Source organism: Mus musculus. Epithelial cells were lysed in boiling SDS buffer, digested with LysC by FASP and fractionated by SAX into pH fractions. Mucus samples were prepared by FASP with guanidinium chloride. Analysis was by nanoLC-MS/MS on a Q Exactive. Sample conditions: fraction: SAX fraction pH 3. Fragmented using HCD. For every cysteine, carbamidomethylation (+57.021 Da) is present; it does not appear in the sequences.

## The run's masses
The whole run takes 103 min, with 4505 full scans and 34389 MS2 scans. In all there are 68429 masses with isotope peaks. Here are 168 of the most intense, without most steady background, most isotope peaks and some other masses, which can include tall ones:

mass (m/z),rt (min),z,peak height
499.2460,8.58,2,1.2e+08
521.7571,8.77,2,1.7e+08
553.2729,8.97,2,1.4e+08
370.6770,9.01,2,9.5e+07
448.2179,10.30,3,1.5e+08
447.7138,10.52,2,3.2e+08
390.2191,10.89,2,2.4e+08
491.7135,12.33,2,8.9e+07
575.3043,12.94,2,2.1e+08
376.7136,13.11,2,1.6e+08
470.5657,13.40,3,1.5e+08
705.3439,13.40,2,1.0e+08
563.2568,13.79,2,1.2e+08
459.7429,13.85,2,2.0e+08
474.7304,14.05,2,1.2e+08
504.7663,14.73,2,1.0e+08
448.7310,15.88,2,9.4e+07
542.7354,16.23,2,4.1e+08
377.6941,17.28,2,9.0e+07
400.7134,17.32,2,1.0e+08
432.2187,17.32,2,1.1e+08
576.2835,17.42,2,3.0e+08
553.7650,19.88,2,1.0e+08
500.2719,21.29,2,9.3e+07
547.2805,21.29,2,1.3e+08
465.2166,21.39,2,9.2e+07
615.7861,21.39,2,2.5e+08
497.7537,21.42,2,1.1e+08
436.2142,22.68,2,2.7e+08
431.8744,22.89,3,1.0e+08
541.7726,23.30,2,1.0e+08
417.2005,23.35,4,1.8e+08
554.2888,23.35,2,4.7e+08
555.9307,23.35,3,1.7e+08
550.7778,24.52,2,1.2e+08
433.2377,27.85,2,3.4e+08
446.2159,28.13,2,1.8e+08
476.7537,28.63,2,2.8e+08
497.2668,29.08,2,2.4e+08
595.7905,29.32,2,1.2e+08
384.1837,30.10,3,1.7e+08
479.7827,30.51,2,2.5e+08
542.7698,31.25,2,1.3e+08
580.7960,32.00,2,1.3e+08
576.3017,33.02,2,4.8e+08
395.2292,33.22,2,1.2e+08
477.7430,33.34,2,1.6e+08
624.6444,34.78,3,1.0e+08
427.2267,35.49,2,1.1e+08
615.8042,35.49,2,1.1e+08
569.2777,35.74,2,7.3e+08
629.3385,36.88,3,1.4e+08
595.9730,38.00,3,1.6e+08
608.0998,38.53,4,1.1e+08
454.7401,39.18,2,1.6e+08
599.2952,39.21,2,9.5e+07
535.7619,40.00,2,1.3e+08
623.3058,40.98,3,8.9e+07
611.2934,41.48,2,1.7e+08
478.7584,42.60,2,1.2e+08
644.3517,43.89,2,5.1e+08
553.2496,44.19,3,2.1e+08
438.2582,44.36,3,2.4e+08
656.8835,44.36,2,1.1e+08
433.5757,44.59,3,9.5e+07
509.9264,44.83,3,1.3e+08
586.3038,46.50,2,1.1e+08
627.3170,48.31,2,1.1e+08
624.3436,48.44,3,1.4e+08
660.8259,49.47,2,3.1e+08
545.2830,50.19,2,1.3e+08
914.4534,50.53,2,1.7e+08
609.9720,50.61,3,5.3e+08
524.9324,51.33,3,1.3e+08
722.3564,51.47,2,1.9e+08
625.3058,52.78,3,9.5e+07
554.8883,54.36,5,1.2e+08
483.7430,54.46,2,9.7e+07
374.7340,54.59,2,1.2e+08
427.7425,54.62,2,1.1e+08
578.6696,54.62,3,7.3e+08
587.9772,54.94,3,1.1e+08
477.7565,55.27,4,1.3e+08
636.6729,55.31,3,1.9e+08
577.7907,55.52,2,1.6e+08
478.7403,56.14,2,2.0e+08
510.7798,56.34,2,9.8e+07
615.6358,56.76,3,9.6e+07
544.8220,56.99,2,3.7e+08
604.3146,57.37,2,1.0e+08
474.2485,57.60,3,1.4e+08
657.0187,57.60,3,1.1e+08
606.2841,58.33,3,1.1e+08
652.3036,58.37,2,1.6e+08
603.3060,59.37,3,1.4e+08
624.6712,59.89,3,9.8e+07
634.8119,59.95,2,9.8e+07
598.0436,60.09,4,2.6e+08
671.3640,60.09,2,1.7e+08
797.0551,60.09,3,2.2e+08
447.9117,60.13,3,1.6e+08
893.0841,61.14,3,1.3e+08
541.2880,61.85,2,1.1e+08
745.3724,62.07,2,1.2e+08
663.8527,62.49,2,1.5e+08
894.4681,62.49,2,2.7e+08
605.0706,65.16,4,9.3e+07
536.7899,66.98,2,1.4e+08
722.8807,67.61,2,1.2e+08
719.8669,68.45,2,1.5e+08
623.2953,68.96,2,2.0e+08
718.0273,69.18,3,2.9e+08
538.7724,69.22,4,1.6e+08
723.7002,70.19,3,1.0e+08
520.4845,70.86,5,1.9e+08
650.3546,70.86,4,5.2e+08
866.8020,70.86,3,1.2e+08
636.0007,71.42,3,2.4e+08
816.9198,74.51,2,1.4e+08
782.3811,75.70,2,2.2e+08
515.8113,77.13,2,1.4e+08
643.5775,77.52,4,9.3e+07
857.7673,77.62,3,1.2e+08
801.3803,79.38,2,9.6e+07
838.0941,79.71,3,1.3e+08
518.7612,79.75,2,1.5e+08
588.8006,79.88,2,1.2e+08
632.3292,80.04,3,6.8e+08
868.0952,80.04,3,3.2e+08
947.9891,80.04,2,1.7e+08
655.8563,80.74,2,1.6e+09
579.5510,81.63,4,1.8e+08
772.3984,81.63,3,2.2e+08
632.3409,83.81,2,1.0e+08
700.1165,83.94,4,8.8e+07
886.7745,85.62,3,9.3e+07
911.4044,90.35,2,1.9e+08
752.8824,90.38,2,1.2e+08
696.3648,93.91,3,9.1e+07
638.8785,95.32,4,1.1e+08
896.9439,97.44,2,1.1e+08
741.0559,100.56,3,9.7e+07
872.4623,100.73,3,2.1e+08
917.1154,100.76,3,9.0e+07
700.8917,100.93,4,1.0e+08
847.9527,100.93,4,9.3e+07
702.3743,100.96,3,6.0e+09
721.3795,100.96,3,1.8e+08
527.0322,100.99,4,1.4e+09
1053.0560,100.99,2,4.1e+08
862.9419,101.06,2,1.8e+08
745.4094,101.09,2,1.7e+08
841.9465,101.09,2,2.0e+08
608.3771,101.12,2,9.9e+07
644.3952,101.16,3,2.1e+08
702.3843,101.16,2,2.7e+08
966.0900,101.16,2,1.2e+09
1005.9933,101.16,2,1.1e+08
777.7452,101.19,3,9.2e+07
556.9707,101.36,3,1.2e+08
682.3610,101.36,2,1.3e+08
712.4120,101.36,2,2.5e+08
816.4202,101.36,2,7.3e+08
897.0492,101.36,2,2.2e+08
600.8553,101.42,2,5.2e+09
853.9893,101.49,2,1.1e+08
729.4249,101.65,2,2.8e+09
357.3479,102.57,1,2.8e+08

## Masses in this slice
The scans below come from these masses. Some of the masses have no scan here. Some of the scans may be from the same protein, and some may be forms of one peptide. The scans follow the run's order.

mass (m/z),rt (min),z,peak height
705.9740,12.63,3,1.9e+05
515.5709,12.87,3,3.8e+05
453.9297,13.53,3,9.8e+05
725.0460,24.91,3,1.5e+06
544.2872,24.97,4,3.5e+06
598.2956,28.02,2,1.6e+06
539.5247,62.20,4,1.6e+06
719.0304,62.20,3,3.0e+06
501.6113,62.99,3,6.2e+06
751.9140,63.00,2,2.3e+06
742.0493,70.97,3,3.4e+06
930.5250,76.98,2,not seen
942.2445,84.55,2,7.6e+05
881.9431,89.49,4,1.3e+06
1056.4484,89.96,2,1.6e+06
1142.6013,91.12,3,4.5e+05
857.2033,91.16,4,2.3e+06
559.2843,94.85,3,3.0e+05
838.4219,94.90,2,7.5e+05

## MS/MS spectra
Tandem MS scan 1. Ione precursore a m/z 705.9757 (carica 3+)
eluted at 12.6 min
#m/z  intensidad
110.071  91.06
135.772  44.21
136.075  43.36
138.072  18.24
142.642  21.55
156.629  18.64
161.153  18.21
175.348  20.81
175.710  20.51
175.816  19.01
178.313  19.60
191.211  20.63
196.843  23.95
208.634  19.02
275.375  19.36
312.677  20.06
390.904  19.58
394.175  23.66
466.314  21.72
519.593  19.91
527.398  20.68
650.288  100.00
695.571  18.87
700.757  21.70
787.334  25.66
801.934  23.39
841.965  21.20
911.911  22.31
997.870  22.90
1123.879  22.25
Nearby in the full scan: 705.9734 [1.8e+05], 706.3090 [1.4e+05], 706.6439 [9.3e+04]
Candidates, best first: {"RTNYDHYGDAGENQGYQK": "speculative"}
Marked peaks:
650.288  b(5)
110.071  immonium H
136.075  immonium Y
787.334  b(6)
394.175  b(6) 2+

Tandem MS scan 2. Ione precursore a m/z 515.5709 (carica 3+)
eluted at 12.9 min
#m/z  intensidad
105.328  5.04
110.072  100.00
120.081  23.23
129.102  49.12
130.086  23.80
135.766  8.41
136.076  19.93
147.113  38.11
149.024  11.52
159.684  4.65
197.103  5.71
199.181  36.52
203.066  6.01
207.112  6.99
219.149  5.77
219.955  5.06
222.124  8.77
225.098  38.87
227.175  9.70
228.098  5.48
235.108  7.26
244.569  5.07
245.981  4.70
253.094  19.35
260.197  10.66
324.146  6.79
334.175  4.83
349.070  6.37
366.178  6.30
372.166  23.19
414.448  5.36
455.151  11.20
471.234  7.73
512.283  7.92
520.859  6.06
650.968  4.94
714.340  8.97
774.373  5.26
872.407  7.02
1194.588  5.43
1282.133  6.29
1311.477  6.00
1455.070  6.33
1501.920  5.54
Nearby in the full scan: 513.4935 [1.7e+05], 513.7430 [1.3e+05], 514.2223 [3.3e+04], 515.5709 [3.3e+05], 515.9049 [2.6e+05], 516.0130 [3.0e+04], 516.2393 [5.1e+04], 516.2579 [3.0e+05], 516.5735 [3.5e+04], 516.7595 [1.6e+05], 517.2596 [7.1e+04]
Candidates, best first: {"HSFVSDGTSDHDLK": "firm"}
Marked peaks:
110.072  immonium H
129.102  y(1)-H2O
225.098  b(2)
147.113  y(1)
130.086  y(1)-NH3
120.081  immonium F
372.166  b(3)
253.094  internal DH
455.151  internal SDHD
260.197  y(2)
714.340  y(6)
512.283  y(4)
471.234  b(4)
235.108  internal SF
872.407  y(8)
207.112  internal SF-CO
366.178  internal HDL
203.066  internal SD
197.103  a(2)
334.175  internal SFV

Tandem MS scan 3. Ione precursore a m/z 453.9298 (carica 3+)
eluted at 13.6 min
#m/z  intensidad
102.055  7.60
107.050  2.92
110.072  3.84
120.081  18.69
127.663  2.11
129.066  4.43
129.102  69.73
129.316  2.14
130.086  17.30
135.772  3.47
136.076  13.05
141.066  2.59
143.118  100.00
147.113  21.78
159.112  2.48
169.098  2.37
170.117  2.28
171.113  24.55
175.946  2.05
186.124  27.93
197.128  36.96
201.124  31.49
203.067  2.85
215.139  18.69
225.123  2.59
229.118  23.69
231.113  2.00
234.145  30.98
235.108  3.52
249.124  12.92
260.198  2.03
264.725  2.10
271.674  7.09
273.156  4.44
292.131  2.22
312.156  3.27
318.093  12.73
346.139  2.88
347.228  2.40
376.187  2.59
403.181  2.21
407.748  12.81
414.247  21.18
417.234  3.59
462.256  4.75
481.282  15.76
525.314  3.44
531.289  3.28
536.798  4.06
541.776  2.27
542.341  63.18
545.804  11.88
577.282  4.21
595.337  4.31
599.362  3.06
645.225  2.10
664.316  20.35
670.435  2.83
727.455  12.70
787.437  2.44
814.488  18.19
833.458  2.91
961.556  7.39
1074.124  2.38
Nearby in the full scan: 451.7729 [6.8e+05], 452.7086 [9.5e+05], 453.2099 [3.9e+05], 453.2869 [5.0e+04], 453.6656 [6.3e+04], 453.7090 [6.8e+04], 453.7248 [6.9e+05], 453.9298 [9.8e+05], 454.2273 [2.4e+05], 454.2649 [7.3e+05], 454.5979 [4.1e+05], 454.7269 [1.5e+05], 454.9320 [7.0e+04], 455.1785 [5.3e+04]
Candidates, best first: {"GIVEFSGKPAARK": "firm"}
Marked peaks:
143.118  a(2)
129.102  y(1)-H2O
542.341  y(5)
201.124  internal VE-CO
186.124  internal GK
171.113  b(2)
229.118  internal VE
147.113  y(1)
120.081  immonium F
814.488  y(8)
130.086  y(1)-NH3
481.282  y(9) 2+
407.748  y(8) 2+
727.455  y(7)
545.804  y(10) 2+
102.055  immonium E
961.556  y(9)
271.674  y(5) 2+
273.156  internal SGK
595.337  y(11) 2+
536.798  y(10)-H2O 2+
235.108  internal FS
525.314  y(5)-NH3
670.435  y(6)
376.187  internal VEF
169.098  internal PA
292.131  internal FSG

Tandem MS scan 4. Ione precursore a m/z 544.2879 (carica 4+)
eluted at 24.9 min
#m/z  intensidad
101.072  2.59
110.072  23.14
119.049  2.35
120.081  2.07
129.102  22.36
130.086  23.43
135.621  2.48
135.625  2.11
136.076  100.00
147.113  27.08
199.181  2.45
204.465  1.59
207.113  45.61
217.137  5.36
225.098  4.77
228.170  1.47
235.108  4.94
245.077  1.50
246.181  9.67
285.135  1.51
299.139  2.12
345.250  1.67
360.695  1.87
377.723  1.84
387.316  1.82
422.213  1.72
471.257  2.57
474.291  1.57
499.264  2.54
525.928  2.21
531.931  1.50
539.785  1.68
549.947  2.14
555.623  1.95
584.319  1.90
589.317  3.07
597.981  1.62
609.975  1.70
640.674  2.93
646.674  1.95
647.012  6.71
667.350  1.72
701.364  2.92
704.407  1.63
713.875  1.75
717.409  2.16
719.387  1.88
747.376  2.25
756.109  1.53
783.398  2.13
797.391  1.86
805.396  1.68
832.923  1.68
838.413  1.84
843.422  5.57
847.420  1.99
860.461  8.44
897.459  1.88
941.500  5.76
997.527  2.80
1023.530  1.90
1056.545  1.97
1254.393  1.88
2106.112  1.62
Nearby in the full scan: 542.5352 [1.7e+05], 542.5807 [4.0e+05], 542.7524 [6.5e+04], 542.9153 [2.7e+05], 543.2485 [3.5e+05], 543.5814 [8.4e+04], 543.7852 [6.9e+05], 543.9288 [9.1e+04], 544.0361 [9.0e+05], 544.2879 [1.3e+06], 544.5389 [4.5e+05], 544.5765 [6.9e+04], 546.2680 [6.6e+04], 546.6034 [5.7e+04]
Candidates, best first: {"AYQDRLAYLHSHKDEVVK selected as M+2": "firm"}
Marked peaks:
136.076  immonium Y
207.113  a(2)
147.113  y(1)
130.086  y(1)-NH3
110.072  immonium H
129.102  y(1)-H2O
246.181  y(2)
647.012  y(16) 3+ iso1
941.500  y(8)
235.108  b(2)
225.098  internal HS
589.317  y(5)
101.072  immonium Q
471.257  y(8) 2+
747.376  b(6)
717.409  y(6)
783.398  b(13)-H2O 2+
646.674  y(16) 3+
719.387  a(6)
539.785  y(9) 2+
345.250  y(3)
474.291  y(4)
245.077  internal DE
228.170  y(2)-H2O

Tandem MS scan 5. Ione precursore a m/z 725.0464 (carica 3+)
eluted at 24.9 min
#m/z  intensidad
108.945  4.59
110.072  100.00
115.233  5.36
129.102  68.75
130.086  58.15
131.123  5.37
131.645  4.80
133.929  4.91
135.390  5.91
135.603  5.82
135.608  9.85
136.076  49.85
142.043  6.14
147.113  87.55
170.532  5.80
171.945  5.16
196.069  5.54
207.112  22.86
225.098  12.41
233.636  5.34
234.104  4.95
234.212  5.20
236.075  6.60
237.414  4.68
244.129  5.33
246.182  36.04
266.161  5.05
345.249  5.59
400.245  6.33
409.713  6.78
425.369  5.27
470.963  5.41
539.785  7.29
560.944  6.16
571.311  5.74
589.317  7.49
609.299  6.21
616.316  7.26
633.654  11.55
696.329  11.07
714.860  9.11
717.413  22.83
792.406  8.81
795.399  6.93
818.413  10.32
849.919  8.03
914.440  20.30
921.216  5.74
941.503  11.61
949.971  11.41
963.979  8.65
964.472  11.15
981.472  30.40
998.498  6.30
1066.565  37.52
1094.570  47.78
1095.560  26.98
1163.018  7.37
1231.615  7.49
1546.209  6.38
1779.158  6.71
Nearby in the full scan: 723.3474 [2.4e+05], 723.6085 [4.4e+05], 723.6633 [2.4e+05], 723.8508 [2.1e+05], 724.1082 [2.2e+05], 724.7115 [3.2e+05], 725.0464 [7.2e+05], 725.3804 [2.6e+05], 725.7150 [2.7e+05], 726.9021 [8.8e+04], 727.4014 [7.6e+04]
Candidates, best first: {"AYQDRLAYLHSHKDEVVK selected as M+1": "firm"}
Marked peaks:
110.072  immonium H
147.113  y(1)
129.102  y(1)-H2O
130.086  y(1)-NH3
136.076  immonium Y
1094.570  b(9)
1066.565  a(9)
246.182  y(2)
981.472  b(8)
207.112  a(2)
717.413  y(6)
914.440  b(15) 2+
225.098  internal HS
941.503  y(8)
818.413  b(7)
792.406  b(13) 2+
963.979  b(16) 2+
849.919  b(14) 2+
589.317  y(5)
1231.615  b(10)
539.785  y(9) 2+
616.316  b(10) 2+
409.713  b(7) 2+
571.311  y(5)-H2O
345.249  y(3)
244.129  internal KD
266.161  internal HK

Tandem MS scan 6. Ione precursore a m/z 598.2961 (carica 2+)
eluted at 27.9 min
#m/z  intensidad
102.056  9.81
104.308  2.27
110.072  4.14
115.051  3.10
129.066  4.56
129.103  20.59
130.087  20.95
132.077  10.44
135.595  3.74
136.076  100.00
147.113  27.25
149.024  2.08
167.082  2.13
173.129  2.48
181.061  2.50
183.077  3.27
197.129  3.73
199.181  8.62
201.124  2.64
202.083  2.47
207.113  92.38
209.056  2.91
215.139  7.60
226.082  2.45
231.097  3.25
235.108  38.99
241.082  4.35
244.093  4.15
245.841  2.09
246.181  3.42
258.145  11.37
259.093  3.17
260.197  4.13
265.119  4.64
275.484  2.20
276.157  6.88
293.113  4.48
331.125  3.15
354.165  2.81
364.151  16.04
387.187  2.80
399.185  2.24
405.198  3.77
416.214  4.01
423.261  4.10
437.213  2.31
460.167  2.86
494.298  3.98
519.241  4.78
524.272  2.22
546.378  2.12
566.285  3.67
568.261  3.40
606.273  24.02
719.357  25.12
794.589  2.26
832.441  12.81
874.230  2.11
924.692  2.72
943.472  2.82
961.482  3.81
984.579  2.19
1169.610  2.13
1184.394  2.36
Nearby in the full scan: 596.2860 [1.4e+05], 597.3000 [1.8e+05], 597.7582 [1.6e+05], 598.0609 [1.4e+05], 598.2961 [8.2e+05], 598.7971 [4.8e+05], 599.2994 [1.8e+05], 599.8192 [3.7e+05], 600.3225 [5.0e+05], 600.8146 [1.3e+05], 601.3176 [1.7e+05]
Candidates, best first: {"AYEILSNEEK": "firm"}
Marked peaks:
136.076  immonium Y
207.113  a(2)
235.108  b(2)
147.113  y(1)
719.357  y(6)
606.273  y(5)
130.087  y(1)-NH3
129.103  y(1)-H2O
364.151  b(3)
832.441  y(7)
258.145  y(2)-H2O
102.056  immonium E
276.157  y(2)
519.241  y(4)
265.119  internal YE-CO
293.113  internal YE
241.082  internal EE-H2O
244.093  internal NE
961.482  y(8)
405.198  y(3)
231.097  internal EE-CO
259.093  internal EE
331.125  internal SNE
460.167  internal SNEE
943.472  y(8)-H2O
387.187  y(3)-H2O
201.124  internal LS
173.129  internal LS-CO
202.083  internal SN
226.082  internal NE-H2O

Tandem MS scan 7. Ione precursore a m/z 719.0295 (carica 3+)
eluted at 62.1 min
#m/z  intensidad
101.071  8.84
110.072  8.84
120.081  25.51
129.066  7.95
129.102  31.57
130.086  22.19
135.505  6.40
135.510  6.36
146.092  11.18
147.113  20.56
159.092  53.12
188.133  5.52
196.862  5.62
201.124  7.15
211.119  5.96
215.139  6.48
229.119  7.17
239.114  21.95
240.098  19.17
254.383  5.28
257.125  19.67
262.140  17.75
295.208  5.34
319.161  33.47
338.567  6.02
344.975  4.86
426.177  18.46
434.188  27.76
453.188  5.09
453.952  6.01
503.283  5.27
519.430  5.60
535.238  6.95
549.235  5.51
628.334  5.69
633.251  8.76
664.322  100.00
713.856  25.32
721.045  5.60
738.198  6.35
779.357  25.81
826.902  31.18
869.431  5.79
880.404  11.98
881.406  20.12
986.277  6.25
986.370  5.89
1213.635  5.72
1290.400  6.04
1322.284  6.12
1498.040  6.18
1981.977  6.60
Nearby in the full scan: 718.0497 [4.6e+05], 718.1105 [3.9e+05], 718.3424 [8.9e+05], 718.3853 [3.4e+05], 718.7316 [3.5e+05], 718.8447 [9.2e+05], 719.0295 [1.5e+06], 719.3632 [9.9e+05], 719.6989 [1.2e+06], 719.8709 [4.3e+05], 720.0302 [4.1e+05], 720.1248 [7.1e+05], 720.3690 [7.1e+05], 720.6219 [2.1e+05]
Candidates, best first: {"FRRFFQVACDVPELQDK": "good"}
Marked peaks:
664.322  b(10) 2+
129.102  y(1)-H2O
826.902  b(13) 2+
120.081  immonium F
713.856  b(11) 2+
130.086  y(1)-NH3
147.113  y(1)
262.140  y(2)
101.071  immonium Q
503.283  y(4)

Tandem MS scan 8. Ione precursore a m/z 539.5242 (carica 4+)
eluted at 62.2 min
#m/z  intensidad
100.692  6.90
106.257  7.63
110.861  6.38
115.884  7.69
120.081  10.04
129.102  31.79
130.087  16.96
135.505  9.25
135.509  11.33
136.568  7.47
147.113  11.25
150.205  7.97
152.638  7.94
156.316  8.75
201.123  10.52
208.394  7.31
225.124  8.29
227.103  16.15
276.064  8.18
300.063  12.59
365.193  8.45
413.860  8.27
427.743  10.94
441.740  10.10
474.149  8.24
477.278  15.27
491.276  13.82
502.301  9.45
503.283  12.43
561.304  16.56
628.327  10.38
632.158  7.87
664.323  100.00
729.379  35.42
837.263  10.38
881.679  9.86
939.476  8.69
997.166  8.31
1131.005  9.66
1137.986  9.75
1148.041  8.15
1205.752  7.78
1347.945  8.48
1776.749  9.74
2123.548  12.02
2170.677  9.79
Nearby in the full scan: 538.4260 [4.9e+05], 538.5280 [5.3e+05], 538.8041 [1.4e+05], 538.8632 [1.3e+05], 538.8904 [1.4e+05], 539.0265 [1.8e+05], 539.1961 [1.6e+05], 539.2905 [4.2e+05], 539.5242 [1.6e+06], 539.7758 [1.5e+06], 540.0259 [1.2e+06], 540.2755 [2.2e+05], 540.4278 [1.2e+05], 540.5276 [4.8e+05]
Same neutral mass as scan 7, at another charge and at about the same time. Shared peaks include scan 7's b(10) 2+, y(1) and y(4).
Candidates, best first: {"FRRFFQVACDVPELQDK": "good"}
Marked peaks:
664.323  b(10) 2+
729.379  y(6)
129.102  y(1)-H2O
130.087  y(1)-NH3
491.276  b(7) 2+
503.283  y(4)
147.113  y(1)
441.740  b(6) 2+
120.081  immonium F
365.193  y(6) 2+

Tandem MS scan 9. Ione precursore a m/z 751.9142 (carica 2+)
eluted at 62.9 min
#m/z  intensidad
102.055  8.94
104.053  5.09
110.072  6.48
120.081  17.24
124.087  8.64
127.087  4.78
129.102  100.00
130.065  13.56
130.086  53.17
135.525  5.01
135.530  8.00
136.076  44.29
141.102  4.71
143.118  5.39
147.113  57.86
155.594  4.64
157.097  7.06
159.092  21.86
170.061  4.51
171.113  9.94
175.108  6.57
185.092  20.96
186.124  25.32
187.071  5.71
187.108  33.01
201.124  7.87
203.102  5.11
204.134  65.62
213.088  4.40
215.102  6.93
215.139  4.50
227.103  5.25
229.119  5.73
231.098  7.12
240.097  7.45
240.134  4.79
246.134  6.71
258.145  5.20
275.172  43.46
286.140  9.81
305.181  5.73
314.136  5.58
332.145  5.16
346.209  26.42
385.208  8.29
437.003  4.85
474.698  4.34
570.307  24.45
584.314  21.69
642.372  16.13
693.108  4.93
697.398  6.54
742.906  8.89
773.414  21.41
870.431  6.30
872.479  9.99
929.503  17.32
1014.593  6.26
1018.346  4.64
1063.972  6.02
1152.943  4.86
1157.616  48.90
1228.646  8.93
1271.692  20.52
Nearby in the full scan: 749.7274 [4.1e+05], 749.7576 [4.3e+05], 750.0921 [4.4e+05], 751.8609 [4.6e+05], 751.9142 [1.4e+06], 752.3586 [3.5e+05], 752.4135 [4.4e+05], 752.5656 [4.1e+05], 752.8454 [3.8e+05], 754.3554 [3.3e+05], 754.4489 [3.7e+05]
Candidates, best first: {"QMRILMVGLDAAGK": "firm"}
Marked peaks:
129.102  y(1)-H2O
204.134  y(2)
147.113  y(1)
130.086  y(1)-NH3
1157.616  b(10)
275.172  y(3)
187.108  y(2)-NH3
346.209  y(4)
186.124  y(2)-H2O
570.307  b(10)-H2O 2+
773.414  b(6)
929.503  b(8)
642.372  b(5)
872.479  b(7)
171.113  internal GL
286.140  internal GLD
1228.646  b(11)
742.906  precursor-H2O 2+
385.208  internal VGLD
201.124  internal LD-CO
157.097  internal VG
229.119  internal LD
187.071  internal DA
143.118  internal GL-CO
258.145  y(3)-NH3
104.053  immonium M

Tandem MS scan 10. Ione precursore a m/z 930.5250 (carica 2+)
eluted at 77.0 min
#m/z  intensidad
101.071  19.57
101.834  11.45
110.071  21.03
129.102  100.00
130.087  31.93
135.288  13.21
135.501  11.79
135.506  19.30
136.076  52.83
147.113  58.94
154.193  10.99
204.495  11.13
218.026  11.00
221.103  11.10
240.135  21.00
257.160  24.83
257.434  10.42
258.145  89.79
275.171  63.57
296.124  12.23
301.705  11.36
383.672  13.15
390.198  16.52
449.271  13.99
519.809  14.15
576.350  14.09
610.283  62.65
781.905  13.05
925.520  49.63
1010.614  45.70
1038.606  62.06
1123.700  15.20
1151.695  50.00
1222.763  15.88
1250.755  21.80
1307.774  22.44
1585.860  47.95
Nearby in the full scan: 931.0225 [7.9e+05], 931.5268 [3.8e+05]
Candidates, best first: {"VNPRLTPFILVGYDQK": "firm"}
Marked peaks:
129.102  y(1)-H2O
258.145  y(2)-NH3
275.171  y(2)
610.283  y(5)
1038.606  b(9)
147.113  y(1)
136.076  immonium Y
1151.695  b(10)
925.520  b(8)
1585.860  b(14)
1010.614  a(9)
130.087  y(1)-NH3
257.160  y(2)-H2O
1307.774  b(12)
1250.755  b(11)
101.071  immonium Q
390.198  y(3)
1222.763  a(11)
1123.700  a(10)
519.809  b(9) 2+
576.350  b(10) 2+

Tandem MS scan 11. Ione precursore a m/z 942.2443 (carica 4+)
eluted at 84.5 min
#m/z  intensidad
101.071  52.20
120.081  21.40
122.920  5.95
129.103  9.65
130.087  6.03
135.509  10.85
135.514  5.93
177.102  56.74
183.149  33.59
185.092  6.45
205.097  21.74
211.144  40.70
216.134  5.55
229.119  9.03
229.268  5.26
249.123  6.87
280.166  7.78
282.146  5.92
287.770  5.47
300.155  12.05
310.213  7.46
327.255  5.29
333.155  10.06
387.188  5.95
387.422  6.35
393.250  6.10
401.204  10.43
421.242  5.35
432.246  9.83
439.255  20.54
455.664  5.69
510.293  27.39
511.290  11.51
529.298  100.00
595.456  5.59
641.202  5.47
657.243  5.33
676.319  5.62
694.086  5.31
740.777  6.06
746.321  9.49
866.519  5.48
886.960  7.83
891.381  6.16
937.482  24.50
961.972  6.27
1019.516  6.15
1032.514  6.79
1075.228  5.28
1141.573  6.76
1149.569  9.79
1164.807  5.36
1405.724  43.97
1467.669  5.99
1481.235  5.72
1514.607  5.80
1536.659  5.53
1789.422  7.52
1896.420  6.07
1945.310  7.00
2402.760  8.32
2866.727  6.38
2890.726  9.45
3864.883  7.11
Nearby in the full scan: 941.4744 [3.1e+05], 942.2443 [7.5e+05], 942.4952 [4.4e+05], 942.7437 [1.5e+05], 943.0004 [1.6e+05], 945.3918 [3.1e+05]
Candidates, best first: {"GFQPLVEALPSISKPHSTSTVRESSLQDMLPPSTK selected as M+1": "tentative"}
Marked peaks:
529.298  y(5)
177.102  a(2)
101.071  immonium Q
1405.724  y(26) 2+
510.293  internal PLVEA
937.482  y(26) 3+
205.097  b(2)
120.081  immonium F
439.255  internal PLVE
300.155  internal VEA
511.290  y(5)-H2O
333.155  b(3)
432.246  y(4)
1149.569  y(21) 2+
129.103  y(1)-H2O
310.213  internal PLV
1032.514  y(19) 2+
130.087  y(1)-NH3
282.146  internal PPS

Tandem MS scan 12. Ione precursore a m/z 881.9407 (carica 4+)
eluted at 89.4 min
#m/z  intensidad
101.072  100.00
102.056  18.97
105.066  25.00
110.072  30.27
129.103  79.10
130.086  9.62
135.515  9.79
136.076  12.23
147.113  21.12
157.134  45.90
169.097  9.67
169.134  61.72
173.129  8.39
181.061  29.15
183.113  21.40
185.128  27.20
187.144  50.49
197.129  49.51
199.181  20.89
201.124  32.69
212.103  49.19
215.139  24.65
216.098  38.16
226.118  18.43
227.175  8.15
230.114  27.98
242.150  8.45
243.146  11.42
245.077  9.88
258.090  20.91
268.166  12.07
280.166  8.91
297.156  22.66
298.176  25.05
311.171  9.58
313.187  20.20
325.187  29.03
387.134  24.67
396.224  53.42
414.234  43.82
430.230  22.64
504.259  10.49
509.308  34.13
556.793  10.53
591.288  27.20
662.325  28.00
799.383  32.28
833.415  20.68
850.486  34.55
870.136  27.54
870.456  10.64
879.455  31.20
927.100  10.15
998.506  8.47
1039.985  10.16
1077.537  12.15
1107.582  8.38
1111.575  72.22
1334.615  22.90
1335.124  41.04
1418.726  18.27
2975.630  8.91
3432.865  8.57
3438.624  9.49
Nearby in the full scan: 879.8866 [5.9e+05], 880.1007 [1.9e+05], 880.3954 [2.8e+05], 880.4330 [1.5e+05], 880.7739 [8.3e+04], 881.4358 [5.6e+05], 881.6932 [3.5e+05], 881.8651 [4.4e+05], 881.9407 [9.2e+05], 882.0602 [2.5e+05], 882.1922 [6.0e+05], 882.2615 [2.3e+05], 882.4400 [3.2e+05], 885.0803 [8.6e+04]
Candidates, best first: {"ALQTILSQPVTYEAYRECTVETAVHASGWNK selected as M+2": "good"}
Marked peaks:
101.072  immonium Q
129.103  y(1)-H2O
396.224  b(4)-H2O
157.134  a(2)
414.234  b(4)
1335.124  y(23) 2+ iso1
216.098  internal ASG
509.308  b(5)-H2O
799.383  y(7)
110.072  immonium H
325.187  internal QPV
662.325  y(6)
185.128  b(2)
591.288  y(5)
298.176  internal PVT
1334.615  y(23) 2+
147.113  y(1)
313.187  b(3)
102.056  immonium E
136.076  immonium Y
243.146  y(2)-H2O
504.259  y(4)
1039.985  y(18) 2+
130.086  y(1)-NH3
280.166  internal PVT-H2O

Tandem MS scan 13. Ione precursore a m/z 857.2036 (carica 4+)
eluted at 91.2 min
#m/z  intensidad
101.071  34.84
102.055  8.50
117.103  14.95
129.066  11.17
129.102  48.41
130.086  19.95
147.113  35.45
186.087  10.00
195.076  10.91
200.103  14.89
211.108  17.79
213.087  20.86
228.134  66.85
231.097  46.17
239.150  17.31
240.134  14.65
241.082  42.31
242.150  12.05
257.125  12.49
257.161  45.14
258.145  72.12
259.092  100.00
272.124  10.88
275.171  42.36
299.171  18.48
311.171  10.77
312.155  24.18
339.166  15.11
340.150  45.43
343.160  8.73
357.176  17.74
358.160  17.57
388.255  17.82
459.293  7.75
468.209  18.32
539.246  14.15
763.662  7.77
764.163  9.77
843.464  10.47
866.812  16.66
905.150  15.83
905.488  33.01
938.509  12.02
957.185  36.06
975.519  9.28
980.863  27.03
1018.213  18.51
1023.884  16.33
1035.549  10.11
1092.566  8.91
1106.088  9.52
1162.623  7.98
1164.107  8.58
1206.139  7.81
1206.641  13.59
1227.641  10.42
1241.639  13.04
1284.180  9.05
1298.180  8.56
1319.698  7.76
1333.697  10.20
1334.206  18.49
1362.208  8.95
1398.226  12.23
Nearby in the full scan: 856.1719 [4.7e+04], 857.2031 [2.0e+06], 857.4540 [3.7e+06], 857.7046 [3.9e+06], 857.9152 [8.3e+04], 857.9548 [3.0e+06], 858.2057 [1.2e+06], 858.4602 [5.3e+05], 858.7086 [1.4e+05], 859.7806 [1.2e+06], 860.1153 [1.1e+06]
Candidates, best first: {"EEVQAGVDAANSAAQQYQRRLAAVAAINAAIQK": "good"}
Marked peaks:
259.092  b(2)
258.145  y(2)-NH3
228.134  internal VQ
129.102  y(1)-H2O
231.097  a(2)
340.150  b(3)-H2O
257.161  y(2)-H2O
275.171  y(2)
241.082  b(2)-H2O
957.185  y(28) 3+
147.113  y(1)
101.071  immonium Q
905.488  y(26) 3+ iso1
980.863  y(29) 3+
130.086  y(1)-NH3
299.171  internal VQA
468.209  b(4)-H2O
388.255  y(3)
357.176  internal EVQ
358.160  b(3)
866.812  y(25) 3+
905.150  y(26) 3+
339.166  internal EVQ-H2O
200.103  internal QA
539.246  b(5)-H2O
257.125  internal QQ
242.150  internal IQ
129.066  internal AG
272.124  internal GVD
186.087  internal AN
343.160  internal AGVD
102.055  a(1)
459.293  y(4)

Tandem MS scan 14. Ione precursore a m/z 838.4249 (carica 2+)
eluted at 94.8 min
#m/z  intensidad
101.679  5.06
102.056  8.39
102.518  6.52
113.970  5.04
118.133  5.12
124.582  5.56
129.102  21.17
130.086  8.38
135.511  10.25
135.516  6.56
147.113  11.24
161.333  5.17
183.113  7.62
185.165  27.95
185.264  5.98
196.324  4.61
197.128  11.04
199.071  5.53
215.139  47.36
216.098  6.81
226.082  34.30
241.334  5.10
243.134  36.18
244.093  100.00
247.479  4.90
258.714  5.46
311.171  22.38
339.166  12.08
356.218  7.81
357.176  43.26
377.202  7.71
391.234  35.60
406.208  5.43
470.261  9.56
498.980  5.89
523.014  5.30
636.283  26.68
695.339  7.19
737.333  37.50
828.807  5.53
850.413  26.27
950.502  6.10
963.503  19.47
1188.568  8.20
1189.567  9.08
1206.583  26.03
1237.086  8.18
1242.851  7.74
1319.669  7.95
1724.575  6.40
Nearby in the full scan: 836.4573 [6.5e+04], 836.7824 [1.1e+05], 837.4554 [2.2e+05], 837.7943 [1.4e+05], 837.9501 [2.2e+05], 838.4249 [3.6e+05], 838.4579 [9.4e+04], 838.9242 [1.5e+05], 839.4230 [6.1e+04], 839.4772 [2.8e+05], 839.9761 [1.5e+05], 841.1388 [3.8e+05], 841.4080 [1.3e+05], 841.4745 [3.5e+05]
Candidates, best first: {"ENIINELLTSGDTEK": "firm"}
Marked peaks:
244.093  b(2)
215.139  internal LT
357.176  b(3)
737.333  y(7)
243.134  internal EL
226.082  b(2)-H2O
636.283  y(6)
850.413  y(8)
1206.583  y(11)
129.102  y(1)-H2O
963.503  y(9)
339.166  b(3)-H2O
147.113  y(1)
197.128  internal LT-H2O
470.261  b(4)
1189.567  y(11)-NH3
102.056  a(1)
130.086  y(1)-NH3
1188.568  y(11)-H2O
1319.669  y(12)
356.218  internal ELL
377.202  y(3)
695.339  b(6)-H2O
216.098  a(2)

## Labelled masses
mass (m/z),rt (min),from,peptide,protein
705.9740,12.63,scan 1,RTNYDHYGDAGENQGYQK (only a guess),"Dnajc16, if the peptide is right"
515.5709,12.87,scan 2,HSFVSDGTSDHDLK,Fastkd2
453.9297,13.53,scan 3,GIVEFSGKPAARK,Nono
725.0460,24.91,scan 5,AYQDRLAYLHSHKDEVVK selected as M+1,Iqgap1
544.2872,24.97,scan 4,AYQDRLAYLHSHKDEVVK selected as M+2,Iqgap1
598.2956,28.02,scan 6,AYEILSNEEK,Dnajc16
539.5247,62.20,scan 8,FRRFFQVACDVPELQDK,Iqgap1
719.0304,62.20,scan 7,FRRFFQVACDVPELQDK,Iqgap1
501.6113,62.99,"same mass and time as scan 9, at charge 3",QMRILMVGLDAAGK,Arf4 (or a close relative)
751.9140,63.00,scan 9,QMRILMVGLDAAGK,Arf4 (or a close relative)
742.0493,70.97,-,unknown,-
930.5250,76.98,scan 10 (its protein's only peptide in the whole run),VNPRLTPFILVGYDQK,Ca4 (rests on one peptide)
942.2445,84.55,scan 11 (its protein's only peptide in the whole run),GFQPLVEALPSISKPHSTSTVRESSLQDMLPPSTK selected as M+1 (uncertain),"Ca4, if the peptide is right (rests on one peptide)"
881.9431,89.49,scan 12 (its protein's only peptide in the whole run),ALQTILSQPVTYEAYRECTVETAVHASGWNK selected as M+2,Bcl2l13 (rests on one peptide)
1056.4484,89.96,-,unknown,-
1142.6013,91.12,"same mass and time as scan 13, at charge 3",EEVQAGVDAANSAAQQYQRRLAAVAAINAAIQK,Iqgap1
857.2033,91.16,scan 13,EEVQAGVDAANSAAQQYQRRLAAVAAINAAIQK,Iqgap1
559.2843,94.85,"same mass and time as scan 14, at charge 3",ENIINELLTSGDTEK,Fastkd2
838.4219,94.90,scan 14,ENIINELLTSGDTEK,Fastkd2

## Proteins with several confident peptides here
- Scans 2 and 14: 2 peptides of FAST kinase domain-containing protein 2, mitochondrial (Fastkd2, Q922E6). These scans cover residues 105-118 and 507-521 of its 689 residues.
- Scans 4, 5, 7, 8 and 13: 3 peptides of Ras GTPase-activating-like protein IQGAP1 (Iqgap1, Q9JKF1). These scans cover residues 369-401, 794-811 and 1262-1278 of its 1657 residues.